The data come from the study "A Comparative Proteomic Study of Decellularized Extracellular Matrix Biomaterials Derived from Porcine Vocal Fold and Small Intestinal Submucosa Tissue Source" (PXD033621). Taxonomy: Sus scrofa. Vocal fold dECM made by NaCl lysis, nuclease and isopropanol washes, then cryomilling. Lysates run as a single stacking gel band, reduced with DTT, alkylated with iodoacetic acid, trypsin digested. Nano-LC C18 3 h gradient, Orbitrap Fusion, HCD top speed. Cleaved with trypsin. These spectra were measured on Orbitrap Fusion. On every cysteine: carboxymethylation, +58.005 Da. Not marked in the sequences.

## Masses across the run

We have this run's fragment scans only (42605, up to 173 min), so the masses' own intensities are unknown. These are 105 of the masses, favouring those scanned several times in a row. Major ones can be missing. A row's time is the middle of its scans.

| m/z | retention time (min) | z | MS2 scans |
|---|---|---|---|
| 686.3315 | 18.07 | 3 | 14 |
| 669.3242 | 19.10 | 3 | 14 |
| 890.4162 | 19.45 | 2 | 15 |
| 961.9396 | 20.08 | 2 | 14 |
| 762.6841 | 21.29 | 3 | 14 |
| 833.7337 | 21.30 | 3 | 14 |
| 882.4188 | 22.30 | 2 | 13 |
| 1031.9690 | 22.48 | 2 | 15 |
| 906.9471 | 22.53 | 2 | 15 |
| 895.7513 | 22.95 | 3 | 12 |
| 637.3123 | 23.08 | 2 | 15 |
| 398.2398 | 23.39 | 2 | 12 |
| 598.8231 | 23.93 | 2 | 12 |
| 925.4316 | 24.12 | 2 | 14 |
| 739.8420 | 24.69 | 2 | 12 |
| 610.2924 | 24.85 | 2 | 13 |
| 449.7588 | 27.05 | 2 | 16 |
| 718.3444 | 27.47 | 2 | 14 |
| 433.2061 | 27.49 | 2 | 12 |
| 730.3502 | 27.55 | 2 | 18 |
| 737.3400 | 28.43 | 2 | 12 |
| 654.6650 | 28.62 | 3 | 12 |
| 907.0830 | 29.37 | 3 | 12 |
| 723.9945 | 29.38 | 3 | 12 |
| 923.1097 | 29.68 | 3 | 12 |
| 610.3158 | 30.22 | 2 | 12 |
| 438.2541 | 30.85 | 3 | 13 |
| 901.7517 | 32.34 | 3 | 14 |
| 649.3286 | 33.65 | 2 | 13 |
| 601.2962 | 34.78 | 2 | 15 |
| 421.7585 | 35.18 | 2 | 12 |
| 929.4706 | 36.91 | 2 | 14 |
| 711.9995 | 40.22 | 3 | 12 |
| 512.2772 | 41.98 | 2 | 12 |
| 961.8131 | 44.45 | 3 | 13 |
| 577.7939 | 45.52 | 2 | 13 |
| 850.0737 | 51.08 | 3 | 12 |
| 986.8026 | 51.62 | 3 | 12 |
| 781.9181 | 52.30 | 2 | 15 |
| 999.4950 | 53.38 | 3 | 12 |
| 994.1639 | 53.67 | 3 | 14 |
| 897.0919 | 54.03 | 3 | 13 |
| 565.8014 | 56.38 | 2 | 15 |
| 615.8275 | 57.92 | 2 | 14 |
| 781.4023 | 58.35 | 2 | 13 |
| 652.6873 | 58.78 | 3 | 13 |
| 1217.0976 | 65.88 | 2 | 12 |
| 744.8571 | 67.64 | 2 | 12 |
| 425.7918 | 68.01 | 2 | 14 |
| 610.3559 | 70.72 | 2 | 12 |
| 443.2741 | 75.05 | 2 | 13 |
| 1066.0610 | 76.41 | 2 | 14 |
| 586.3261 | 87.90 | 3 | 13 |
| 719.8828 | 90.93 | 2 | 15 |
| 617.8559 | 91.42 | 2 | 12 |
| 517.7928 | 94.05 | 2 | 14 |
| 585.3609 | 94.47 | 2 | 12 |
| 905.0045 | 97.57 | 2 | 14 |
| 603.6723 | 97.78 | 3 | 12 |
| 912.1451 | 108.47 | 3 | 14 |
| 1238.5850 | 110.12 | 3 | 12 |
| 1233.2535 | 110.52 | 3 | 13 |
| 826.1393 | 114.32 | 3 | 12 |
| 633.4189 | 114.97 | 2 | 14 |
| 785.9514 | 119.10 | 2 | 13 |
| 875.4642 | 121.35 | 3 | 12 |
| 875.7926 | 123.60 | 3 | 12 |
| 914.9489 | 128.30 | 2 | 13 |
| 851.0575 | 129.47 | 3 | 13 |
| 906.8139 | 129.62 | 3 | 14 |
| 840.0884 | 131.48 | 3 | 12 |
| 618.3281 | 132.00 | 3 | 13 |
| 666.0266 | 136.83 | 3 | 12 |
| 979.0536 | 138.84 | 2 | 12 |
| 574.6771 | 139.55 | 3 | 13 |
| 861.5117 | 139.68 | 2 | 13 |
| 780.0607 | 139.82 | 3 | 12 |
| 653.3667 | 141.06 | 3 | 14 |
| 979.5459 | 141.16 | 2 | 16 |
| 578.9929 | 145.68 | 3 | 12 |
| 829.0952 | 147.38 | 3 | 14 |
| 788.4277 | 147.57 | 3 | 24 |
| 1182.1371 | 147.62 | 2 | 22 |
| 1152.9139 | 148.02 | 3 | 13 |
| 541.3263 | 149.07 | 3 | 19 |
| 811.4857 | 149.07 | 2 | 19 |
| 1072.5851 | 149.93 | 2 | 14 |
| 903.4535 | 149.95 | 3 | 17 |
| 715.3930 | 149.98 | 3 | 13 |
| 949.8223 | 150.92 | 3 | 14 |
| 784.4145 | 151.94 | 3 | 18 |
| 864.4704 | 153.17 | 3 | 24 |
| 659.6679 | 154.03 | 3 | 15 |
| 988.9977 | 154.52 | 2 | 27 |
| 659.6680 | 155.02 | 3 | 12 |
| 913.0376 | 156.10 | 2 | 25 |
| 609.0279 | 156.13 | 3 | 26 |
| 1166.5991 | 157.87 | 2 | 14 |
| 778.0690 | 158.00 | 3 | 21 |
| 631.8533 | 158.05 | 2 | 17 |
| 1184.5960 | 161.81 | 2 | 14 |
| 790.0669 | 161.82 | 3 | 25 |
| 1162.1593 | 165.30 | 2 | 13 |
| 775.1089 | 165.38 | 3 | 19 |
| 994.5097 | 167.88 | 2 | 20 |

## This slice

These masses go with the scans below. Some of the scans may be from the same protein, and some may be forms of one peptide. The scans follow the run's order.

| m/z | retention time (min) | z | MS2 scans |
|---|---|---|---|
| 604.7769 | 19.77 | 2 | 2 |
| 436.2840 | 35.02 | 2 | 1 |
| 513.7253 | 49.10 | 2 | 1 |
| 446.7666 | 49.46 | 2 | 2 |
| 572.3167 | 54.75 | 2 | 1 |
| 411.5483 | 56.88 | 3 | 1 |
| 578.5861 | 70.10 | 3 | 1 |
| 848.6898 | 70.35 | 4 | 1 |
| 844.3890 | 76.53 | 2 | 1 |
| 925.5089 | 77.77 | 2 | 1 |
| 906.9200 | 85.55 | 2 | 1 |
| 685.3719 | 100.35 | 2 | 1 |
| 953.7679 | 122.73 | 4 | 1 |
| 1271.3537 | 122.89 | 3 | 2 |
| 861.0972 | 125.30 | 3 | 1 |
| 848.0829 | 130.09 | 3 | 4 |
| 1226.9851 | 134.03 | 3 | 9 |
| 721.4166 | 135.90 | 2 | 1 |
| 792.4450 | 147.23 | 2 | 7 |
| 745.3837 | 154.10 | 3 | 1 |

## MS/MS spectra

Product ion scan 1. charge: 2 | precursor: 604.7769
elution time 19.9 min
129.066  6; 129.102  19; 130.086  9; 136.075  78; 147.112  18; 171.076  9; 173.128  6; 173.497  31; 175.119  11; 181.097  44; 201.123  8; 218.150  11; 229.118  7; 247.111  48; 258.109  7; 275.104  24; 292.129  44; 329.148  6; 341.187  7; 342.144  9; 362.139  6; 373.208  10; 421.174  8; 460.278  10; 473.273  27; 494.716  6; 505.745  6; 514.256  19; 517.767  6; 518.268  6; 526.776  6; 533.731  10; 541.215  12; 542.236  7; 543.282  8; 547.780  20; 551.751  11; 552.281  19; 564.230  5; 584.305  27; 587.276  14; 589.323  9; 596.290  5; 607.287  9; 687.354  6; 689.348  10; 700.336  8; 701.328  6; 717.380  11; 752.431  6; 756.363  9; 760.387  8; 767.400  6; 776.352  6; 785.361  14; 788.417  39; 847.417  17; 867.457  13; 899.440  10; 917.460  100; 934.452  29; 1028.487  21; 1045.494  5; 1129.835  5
Peak annotations:
y1-H2O 129.102
y1-NH3 130.086
y1 147.112
a2 247.111
b2 275.104
b3 362.139
y4 473.273
y6 689.348
y7 760.387
y8 847.417
y9 934.452
Leading candidate: CLSSATDPQTK
Conf.: 0.99
Other contenders: n/a
Protein: Protein transport protein Sec31A (SEC31A, A0A4X1TIM3)

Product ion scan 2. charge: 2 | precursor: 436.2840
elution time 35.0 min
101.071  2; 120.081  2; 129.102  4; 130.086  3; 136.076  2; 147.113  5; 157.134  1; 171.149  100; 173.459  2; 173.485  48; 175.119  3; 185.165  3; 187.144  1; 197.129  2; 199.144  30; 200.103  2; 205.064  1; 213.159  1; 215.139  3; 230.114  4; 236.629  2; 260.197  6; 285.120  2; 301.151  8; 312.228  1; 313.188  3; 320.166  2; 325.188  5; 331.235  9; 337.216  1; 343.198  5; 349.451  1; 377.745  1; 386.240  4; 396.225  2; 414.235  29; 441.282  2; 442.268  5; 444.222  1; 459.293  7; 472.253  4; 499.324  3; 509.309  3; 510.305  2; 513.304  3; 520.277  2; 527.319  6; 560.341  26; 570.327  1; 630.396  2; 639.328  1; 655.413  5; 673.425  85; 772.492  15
Peak annotations:
immonium Q 101.071
y1-H2O 129.102
y1-NH3 130.086
y1 147.113
a2 171.149
int VL-CO 185.165
int LT-CO 187.144
int LT-H2O 197.129
b2 199.144
int QA 200.103
int VL 213.159
int LT 215.139
int TQ 230.114
y2 260.197
int TQA 301.151
b3 312.228
int QAI 313.188
int LTQ-H2O 325.188
y3 331.235
y6++ 337.216
int LTQ 343.198
y7-H2O++ 377.745
int LTQA 414.235
y4-H2O 441.282
y4-NH3 442.268
y4 459.293
y5 560.341
y6-H2O 655.413
y6 673.425
y7 772.492
Leading candidate: VVLTQAIK
Conf.: 0.99
Other contenders: n/a
Protein: Protein transport protein Sec31A (SEC31A, A0A4X1TIM3)

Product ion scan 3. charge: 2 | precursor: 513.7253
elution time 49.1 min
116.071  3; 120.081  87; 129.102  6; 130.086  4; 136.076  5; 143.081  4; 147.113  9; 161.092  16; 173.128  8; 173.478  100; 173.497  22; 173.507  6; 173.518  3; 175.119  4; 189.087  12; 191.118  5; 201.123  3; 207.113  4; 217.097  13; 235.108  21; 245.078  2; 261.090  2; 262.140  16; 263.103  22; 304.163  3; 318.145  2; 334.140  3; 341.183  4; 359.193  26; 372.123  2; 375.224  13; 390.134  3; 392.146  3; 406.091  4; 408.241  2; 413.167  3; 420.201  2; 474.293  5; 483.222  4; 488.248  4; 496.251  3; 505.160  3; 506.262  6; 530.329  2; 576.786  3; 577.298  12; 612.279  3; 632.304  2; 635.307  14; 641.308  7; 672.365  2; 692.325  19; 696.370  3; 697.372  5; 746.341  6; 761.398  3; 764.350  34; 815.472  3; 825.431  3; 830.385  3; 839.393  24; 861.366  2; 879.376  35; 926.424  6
Peak annotations:
immonium F 120.081
y1-H2O 129.102
y1-NH3 130.086
y1 147.113
a2 235.108
int DE 245.078
int CV 261.090
y2 262.140
b2 263.103
int ECV-H2O 372.123
y3 375.224
int ECV 390.134
b3 392.146
int DEC 406.091
y4 474.293
int DECV 505.160
y5 635.307
y6-H2O 746.341
y6 764.350
y7-H2O 861.366
y7 879.376
Leading candidate: FDECVLDK
Conf.: 0.99
Other contenders: n/a
Protein: NADH dehydrogenase [ubiquinone] 1 alpha subcomplex subunit 8 (NDUFA8, F1SLR1)
Looks chimeric with: TSFDAFPDK/2 at m/z 514.24, with b2 189.087, y3 359.193, y4 506.262, y5 577.298, y6 692.325, y7 839.393, y8 926.424

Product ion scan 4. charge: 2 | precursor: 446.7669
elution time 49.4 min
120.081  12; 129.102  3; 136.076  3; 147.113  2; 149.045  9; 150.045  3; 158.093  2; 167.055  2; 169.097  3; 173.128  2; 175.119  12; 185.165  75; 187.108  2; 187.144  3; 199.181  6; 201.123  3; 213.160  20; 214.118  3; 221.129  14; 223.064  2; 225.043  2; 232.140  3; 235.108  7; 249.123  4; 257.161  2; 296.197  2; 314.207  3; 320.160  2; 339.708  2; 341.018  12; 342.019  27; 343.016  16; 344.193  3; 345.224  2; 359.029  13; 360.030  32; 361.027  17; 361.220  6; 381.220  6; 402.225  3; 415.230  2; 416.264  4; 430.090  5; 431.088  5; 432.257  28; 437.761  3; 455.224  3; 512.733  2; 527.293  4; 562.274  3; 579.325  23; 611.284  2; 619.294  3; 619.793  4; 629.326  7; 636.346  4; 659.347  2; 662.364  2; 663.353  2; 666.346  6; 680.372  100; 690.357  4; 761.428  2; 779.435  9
Peak annotations:
immonium F 120.081
y1-NH3 158.093
int SV-H2O 169.097
int VT-CO 173.128
y1 175.119
a2 185.165
int SV 187.108
int VT 201.123
b2 213.160
int TF-CO 221.129
int TF 249.123
y2-NH3 257.161
b3-H2O 296.197
b3 314.207
int TFA 320.160
y3-NH3 344.193
y3 361.220
y7-H2O++ 381.220
y4-NH3 415.230
y4 432.257
precursor-H2O++ 437.761
y5 579.325
y6-H2O 662.364
y6-NH3 663.353
y6 680.372
y7-H2O 761.428
y7 779.435
Leading candidate: LVTFASVR
Conf.: 0.99
Other contenders: n/a
Protein: Protein transport protein Sec31A (SEC31A, A0A4X1TIM3)

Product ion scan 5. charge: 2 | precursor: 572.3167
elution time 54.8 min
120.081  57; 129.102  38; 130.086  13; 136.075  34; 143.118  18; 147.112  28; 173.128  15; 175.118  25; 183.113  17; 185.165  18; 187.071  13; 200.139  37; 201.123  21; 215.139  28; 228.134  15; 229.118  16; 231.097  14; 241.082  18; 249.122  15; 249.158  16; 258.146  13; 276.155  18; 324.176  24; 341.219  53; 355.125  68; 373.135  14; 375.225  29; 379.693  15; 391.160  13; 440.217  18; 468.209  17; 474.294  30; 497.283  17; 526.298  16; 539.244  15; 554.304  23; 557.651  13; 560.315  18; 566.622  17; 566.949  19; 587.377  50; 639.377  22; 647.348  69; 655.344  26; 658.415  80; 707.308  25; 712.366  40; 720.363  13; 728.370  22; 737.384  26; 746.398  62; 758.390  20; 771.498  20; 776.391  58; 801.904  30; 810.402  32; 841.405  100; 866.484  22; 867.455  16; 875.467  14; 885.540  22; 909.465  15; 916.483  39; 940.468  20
Peak annotations:
y1-H2O 129.102
y1-NH3 130.086
y1 147.112
a2 231.097
b2-H2O 241.082
y2-H2O 258.146
y2 276.155
b3-H2O 355.125
b3 373.135
y3 375.225
b4-H2O 468.209
y4 474.294
b5-H2O 539.244
y5 587.377
y6 658.415
y7 771.498
y8 885.540
Leading candidate: EENLALVVEK
Conf.: 0.99
Other contenders: n/a
Protein: Glutathione S-transferase (LOC100510917, A0A8D1KF14)

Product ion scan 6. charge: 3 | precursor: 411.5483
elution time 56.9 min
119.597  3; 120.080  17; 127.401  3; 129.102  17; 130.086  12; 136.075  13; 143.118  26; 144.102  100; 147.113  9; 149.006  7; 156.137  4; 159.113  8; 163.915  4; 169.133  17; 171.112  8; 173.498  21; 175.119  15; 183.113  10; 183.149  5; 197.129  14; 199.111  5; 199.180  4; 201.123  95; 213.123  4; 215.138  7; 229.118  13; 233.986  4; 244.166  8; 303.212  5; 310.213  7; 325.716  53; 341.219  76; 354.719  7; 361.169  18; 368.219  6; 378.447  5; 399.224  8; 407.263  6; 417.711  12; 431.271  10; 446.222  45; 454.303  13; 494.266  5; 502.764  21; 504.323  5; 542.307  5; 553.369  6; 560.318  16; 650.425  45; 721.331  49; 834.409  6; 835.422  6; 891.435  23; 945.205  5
Peak annotations:
y1 175.119
a2 201.123
b2 229.118
y2 303.212
y5++ 361.169
b4 399.224
y6++ 417.711
y3 431.271
y7++ 446.222
y8++ 502.764
y4-H2O 542.307
y4 560.318
y5 721.331
y6 834.409
y7 891.435
Leading candidate: DLLGLCEQKR
Conf.: 0.99
Other contenders: n/a
Protein: Exportin-1 (XPO1, A0A4X1W5Y2)

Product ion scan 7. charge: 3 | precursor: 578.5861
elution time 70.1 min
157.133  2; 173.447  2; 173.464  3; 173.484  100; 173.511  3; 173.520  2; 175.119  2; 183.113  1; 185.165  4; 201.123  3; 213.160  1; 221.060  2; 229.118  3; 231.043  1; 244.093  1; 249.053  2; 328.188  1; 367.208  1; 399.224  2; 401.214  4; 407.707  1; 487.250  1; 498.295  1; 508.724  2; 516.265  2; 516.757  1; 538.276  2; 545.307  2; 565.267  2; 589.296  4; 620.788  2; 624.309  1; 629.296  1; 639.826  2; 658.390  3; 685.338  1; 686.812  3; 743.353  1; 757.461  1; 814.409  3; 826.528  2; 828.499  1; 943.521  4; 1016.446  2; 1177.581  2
Peak annotations:
y1 175.119
a2 221.060
b2-H2O 231.043
b2 249.053
y3 401.214
y8++ 508.724
y4 538.276
y9++ 565.267
y10-NH3++ 620.788
y10++ 629.296
y5 685.338
y11++ 686.812
y12++ 743.353
y8 1016.446
Leading candidate: CSLDQLDDTFHPER
Conf.: 0.90
Other contenders: n/a
Protein: Dysferlin (A0A8D0WS70)

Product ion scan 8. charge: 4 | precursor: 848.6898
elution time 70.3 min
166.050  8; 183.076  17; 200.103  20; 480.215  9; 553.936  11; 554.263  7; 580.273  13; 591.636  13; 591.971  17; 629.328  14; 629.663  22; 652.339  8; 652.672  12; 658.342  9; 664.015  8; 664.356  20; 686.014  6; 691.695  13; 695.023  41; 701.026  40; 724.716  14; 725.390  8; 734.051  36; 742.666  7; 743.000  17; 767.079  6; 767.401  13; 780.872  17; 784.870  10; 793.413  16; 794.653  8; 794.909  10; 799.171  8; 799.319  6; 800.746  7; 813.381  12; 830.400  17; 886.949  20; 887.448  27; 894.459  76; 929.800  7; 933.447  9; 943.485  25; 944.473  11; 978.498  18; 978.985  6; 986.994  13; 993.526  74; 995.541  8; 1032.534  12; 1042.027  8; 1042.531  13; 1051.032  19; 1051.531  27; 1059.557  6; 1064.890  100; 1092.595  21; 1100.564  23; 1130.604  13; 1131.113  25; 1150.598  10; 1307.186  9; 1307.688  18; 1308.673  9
Peak annotations:
b2-NH3 183.076
b2 200.103
int PPQGAE 580.273
y5 664.356
b20+++ 724.716
b21+++ 767.401
y6 793.413
y7 894.459
y8 993.526
y27+++ 1032.534
y28+++ 1064.890
y9 1092.595
y19++ 1130.604
y19++ M+1 1131.113
b21++ 1150.598
y22++ 1307.186
y11 1307.688
Leading candidate: AQPPQGAEPQQPQQHHVLISQVVTEQEFLK
Conf.: 0.90
Other contenders: n/a
Protein: Protein transport protein Sec31A (SEC31A, A0A4X1TIM3)

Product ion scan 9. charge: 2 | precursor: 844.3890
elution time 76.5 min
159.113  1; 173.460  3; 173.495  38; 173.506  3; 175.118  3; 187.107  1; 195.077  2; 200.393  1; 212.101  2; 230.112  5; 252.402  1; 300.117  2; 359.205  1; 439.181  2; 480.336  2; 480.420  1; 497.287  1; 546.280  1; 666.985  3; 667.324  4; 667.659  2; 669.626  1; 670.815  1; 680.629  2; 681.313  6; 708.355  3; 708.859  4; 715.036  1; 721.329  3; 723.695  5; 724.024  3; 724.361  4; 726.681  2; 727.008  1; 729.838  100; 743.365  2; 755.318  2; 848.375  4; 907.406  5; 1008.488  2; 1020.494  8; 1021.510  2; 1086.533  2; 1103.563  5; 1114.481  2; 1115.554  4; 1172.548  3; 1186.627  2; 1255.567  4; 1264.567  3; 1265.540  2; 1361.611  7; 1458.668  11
Peak annotations:
y1 175.118
b2-H2O 212.101
b2 230.112
int PPED 439.181
y4 546.280
y11++ 681.313
y12-NH3++ 721.329
y12++ 729.838
y7 907.406
y8 1020.494
y10 1264.567
y11 1361.611
y12 1458.668
Leading candidate: TQPPEDISCIAWNR
Conf.: 0.99
Other contenders: n/a
Protein: Protein transport protein Sec31A (SEC31A, A0A4X1TIM3)

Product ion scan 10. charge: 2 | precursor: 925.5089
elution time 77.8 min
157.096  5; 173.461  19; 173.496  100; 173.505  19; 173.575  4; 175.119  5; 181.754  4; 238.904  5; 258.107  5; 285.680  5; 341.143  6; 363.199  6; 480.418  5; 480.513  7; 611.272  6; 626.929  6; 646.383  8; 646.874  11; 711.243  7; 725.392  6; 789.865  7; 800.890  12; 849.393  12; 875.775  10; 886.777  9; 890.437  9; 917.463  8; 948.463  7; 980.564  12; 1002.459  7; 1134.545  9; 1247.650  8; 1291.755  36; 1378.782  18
Peak annotations:
y1 175.119
b2 258.107
b3-H2O 341.143
y12++ 646.383
y9 980.564
y12 1291.755
y13 1378.782
Leading candidate: EQTLSPTIISGLHNIAR
Conf.: 0.90
Other contenders: n/a
Protein: Protein transport protein Sec31A (SEC31A, A0A4X1TIM3)

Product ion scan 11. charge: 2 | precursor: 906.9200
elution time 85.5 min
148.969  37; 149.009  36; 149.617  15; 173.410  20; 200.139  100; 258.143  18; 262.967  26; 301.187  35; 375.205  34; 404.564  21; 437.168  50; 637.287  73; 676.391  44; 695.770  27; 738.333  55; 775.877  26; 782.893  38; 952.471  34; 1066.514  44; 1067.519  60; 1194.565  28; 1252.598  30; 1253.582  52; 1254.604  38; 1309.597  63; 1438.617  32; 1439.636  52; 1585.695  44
Peak annotations:
a2 200.139
y2-H2O 258.143
b3 375.205
y3 437.168
y5 637.287
y6 738.333
y8 952.471
y9 1066.514
y10 1194.565
y11 1309.597
y12 1438.617
y13 1585.695
Leading candidate: NLFEDQNTLTSICEK
Conf.: 0.99
Other contenders: n/a
Protein: Exportin-2 (A0A8D0JV84)

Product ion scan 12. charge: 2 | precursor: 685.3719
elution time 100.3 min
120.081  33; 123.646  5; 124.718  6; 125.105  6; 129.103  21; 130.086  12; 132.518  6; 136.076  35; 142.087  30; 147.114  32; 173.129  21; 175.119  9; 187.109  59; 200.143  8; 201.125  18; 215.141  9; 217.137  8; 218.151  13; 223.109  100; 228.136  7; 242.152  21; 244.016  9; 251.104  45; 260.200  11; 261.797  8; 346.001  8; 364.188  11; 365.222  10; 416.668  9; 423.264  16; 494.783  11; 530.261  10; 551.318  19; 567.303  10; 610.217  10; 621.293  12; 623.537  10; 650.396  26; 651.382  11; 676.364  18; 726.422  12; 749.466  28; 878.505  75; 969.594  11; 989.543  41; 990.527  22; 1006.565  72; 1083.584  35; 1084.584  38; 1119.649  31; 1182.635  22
Peak annotations:
y1-H2O 129.103
y1-NH3 130.086
immonium Y 136.076
y1 147.114
int VQ-CO 200.143
a2 223.109
int VQ 228.136
int IQ 242.152
b2 251.104
y2 260.200
b3 364.188
y3 423.264
y8-H2O++ 494.783
y4 551.318
b5 621.293
y5 650.396
precursor-H2O++ 676.364
y6 749.466
y7 878.505
y8-NH3 989.543
y8 1006.565
y9 1119.649
Leading candidate: SYIQEVVQYIK
Conf.: 0.99
Other contenders: n/a
Protein: 1-phosphatidylinositol 4,5-bisphosphate phosphodiesterase (PLCB1, A0A4X1UKU8)

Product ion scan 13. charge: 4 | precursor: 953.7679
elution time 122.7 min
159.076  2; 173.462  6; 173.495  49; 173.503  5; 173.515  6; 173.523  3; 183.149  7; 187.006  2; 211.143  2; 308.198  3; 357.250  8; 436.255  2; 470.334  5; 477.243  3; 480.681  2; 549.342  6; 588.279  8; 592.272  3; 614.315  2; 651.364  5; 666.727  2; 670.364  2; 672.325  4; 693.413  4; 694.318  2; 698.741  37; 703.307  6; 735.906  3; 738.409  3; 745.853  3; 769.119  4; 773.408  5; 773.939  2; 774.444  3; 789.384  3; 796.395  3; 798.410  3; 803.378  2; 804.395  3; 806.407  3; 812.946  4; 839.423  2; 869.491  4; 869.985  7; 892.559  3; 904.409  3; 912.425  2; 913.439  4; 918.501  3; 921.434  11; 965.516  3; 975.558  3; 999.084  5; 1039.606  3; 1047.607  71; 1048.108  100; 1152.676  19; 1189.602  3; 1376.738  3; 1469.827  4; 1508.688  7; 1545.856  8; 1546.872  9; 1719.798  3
Peak annotations:
int PLP 308.198
y3 357.250
int QPLP 436.255
y4 470.334
int PPLQI 549.342
int PFGTGQ 588.279
y19+++ 698.741
b8-NH3 789.384
b8 806.407
y8 892.559
b9-NH3 904.409
b9 921.434
y18++ 999.084
y19++ 1047.607
y19++ M+1 1048.108
y21++ 1152.676
b15 1508.688
y14 1545.856
y14 M+1 1546.872
Leading candidate: LSSSFGNLDPFGTGQPLPPLQIPQQTAQHSVVLPLK
Conf.: 0.90
Other contenders: n/a
Protein: Protein transport protein Sec31A (SEC31A, A0A4X1TIM3)

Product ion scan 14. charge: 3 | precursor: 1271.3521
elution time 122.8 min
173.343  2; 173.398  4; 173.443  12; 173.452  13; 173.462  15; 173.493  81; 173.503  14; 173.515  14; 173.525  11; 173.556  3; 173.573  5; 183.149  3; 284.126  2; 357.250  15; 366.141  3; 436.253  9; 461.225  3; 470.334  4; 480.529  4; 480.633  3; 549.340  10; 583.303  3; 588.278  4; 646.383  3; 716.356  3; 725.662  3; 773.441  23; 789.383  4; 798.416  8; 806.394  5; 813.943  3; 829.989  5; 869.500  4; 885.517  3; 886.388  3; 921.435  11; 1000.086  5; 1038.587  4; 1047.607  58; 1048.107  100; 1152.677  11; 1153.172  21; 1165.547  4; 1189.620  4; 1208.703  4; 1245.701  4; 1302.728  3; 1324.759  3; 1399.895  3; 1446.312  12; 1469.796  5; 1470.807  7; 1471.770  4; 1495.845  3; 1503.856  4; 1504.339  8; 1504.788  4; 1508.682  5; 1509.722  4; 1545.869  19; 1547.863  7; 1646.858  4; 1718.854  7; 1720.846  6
The same neutral mass as scan 13, in a different charge state and at about the same time. The peaks in common include that scan's b8, b9, b15, y3, y4, y14, y19++ and y21++.
Peak annotations:
y3 357.250
int QPLP 436.253
y4 470.334
int PPLQI 549.340
int PFGTGQ 588.278
y14++ 773.441
b8-NH3 789.383
b8 806.394
y15++ 829.989
b9 921.435
y19-H2O++ 1038.587
y19++ 1047.607
y19++ M+1 1048.107
y21++ 1152.677
y21++ M+1 1153.172
b11 1165.547
y12-H2O 1302.728
y27++ 1446.312
b15 1508.682
y14 1545.869
b17 1718.854
Leading candidate: LSSSFGNLDPFGTGQPLPPLQIPQQTAQHSVVLPLK
Conf.: 0.90
Other contenders: n/a
Protein: Protein transport protein Sec31A (SEC31A, A0A4X1TIM3)

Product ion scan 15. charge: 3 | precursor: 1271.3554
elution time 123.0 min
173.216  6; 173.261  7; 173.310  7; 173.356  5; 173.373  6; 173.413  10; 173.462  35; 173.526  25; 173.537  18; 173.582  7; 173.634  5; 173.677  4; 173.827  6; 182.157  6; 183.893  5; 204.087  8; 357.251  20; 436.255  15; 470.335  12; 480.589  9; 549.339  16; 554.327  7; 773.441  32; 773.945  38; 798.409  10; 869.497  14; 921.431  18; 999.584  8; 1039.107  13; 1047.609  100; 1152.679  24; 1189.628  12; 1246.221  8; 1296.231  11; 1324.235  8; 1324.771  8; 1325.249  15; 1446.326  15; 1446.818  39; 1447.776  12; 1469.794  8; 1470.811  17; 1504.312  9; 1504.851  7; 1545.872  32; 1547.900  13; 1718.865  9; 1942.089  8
The same neutral mass as scan 13, in a different charge state and at about the same time. Shared peaks include scan 13's b9, y3, y4, y14, y19++ and y21++.
Peak annotations:
y3 357.251
int QPLP 436.255
y4 470.335
int PPLQI 549.339
y14++ 773.441
y14++ M+1 773.945
b9 921.431
y19-NH3++ 1039.107
y19++ 1047.609
y21++ 1152.679
y27++ 1446.326
y27++ M+1 1446.818
y14 1545.872
b17 1718.865
Leading candidate: LSSSFGNLDPFGTGQPLPPLQIPQQTAQHSVVLPLK
Conf.: 0.60
Other contenders: n/a
Protein: Protein transport protein Sec31A (SEC31A, A0A4X1TIM3), if the peptide is right

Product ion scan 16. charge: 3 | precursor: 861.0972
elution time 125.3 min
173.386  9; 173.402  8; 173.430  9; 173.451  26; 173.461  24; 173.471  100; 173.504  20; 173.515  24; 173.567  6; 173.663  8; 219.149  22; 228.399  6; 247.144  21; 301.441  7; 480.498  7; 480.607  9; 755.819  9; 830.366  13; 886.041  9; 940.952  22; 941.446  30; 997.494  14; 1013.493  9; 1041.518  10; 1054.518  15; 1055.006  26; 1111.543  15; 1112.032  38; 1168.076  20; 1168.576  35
Peak annotations:
a2 219.149
b2 247.144
y16++ 940.952
b8-H2O 941.446
y17++ 997.494
y18++ 1054.518
y19++ 1111.543
y20++ 1168.076
y20++ M+1 1168.576
Leading candidate: VFLNNLCPRPEIDNIFSEFGAK
Conf.: 0.60
Other contenders: n/a
Protein: 1-phosphatidylinositol 4,5-bisphosphate phosphodiesterase (PLCB1, A0A4X1UKU8), if the peptide is right

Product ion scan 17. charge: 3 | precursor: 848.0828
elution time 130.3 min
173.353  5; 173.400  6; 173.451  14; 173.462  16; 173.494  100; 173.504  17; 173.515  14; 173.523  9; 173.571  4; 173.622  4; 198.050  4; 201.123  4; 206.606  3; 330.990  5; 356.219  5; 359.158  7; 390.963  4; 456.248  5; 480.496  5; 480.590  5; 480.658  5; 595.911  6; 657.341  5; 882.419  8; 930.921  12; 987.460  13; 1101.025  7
Peak annotations:
a2 201.123
b4 456.248
y8 882.419
y16++ 930.921
y17++ 987.460
y19++ 1101.025
Leading candidate: LDINLLDNVVNCLYHGEGAQQR
Conf.: 0.60
Other contenders: n/a
Protein: Exportin-1 (XPO1, A0A4X1W5Y2), if the peptide is right

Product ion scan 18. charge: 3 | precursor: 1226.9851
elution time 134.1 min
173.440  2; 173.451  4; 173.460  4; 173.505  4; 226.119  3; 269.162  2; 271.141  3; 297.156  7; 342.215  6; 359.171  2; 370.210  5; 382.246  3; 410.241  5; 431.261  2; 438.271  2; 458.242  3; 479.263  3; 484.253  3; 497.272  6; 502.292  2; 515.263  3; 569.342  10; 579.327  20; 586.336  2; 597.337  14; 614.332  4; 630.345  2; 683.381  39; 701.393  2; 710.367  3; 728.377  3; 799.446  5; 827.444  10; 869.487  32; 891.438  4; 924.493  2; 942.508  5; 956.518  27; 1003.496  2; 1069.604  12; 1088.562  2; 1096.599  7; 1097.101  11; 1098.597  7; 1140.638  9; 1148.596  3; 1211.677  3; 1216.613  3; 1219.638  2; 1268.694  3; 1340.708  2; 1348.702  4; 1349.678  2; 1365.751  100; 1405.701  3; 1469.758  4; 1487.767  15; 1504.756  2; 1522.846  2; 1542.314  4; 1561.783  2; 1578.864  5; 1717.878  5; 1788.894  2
Peak annotations: no ion series assigned
Leading candidate: no peptide assigned

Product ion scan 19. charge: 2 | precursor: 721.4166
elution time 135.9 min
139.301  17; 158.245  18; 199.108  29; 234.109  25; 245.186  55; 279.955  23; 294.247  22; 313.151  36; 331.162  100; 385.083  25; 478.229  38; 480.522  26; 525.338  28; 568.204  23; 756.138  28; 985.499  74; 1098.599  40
Peak annotations:
y2 245.186
b4-H2O 313.151
b4 331.162
b10 985.499
b11 1098.599
Leading candidate: AASTINEVAQIVLL
Conf.: 0.90
Other contenders: n/a
Protein: Serine palmitoyltransferase 1 (SPTLC1, A0A8D1KWV6)

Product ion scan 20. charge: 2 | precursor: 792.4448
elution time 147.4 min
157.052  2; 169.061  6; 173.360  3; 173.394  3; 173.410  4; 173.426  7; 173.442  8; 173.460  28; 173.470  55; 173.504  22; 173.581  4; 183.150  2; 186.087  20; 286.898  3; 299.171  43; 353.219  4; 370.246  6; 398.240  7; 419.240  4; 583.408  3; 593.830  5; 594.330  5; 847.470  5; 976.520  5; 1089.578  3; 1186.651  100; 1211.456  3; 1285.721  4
Peak annotations:
b2-NH3 169.061
b2 186.087
b3 299.171
a4 370.246
b4 398.240
y3 419.240
y10++ 593.830
y10++ M+1 594.330
y7 847.470
y8 976.520
y10 1186.651
y11 1285.721
Leading candidate: GQLVPLETVLDMLR
Conf.: 0.99
Other contenders: n/a
Protein: Adenylate kinase isoenzyme 1 (AK1, P00571)

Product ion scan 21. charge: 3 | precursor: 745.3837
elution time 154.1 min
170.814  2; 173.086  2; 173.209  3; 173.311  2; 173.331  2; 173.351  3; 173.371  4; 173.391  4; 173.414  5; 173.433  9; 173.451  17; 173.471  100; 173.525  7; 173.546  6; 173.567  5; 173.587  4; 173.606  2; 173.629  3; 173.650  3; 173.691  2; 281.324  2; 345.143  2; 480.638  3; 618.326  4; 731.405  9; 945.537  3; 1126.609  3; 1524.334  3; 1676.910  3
Peak annotations:
b4 345.143
y5 618.326
y6 731.405
y8 945.537
y10-H2O 1126.609
Leading candidate: TGDAISVMSEVAQTLLTQDVR
Conf.: 0.60
Other contenders: n/a
Protein: 1-acyl-sn-glycerol-3-phosphate acyltransferase (A0A4X1V8W3), if the peptide is right

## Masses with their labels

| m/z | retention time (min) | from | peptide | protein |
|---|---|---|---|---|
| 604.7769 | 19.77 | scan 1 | CLSSATDPQTK | SEC31A |
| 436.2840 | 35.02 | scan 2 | VVLTQAIK | SEC31A |
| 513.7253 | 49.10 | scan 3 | FDECVLDK | NDUFA8 |
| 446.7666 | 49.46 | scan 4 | LVTFASVR | SEC31A |
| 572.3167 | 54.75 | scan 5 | EENLALVVEK | Glutathione S-transferase (A0A8D1KF14) |
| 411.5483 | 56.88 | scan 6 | DLLGLCEQKR | XPO1 |
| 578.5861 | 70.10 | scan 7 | CSLDQLDDTFHPER | Dysferlin (A0A8D0WS70) |
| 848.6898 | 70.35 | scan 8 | AQPPQGAEPQQPQQHHVLISQVVTEQEFLK | SEC31A |
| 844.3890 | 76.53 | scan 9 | TQPPEDISCIAWNR | SEC31A |
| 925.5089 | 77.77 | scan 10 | EQTLSPTIISGLHNIAR | SEC31A |
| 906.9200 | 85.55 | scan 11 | NLFEDQNTLTSICEK | Exportin-2 (A0A8D0JV84) |
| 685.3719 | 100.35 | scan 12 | SYIQEVVQYIK | PLCB1 |
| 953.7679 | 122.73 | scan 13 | LSSSFGNLDPFGTGQPLPPLQIPQQTAQHSVVLPLK | SEC31A |
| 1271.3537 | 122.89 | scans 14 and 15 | LSSSFGNLDPFGTGQPLPPLQIPQQTAQHSVVLPLK | SEC31A |
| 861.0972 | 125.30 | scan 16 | VFLNNLCPRPEIDNIFSEFGAK (uncertain) | PLCB1, if the peptide is right |
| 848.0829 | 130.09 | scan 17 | LDINLLDNVVNCLYHGEGAQQR (uncertain) | XPO1, if the peptide is right |
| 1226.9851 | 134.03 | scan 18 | unassigned | - |
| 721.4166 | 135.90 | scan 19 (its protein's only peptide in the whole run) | AASTINEVAQIVLL | SPTLC1 (rests on one peptide) |
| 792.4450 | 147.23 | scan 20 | GQLVPLETVLDMLR | AK1 |
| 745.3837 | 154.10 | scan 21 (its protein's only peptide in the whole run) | TGDAISVMSEVAQTLLTQDVR (uncertain) | 1-acyl-sn-glycerol-3-phosphate acyltransferase (A0A4X1V8W3), if the peptide is right (rests on one peptide) |

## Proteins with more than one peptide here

- Scans 1, 2, 4, 8, 9, 10, 13 and 14: 7 peptides of Protein transport protein Sec31A (SEC31A, A0A4X1TIM3). These scans cover residues 165-178, 349-384, 404-441, 1174-1184, 1203-1219 and 1254-1261 of its 1264 residues. Scan 15 may belong here too.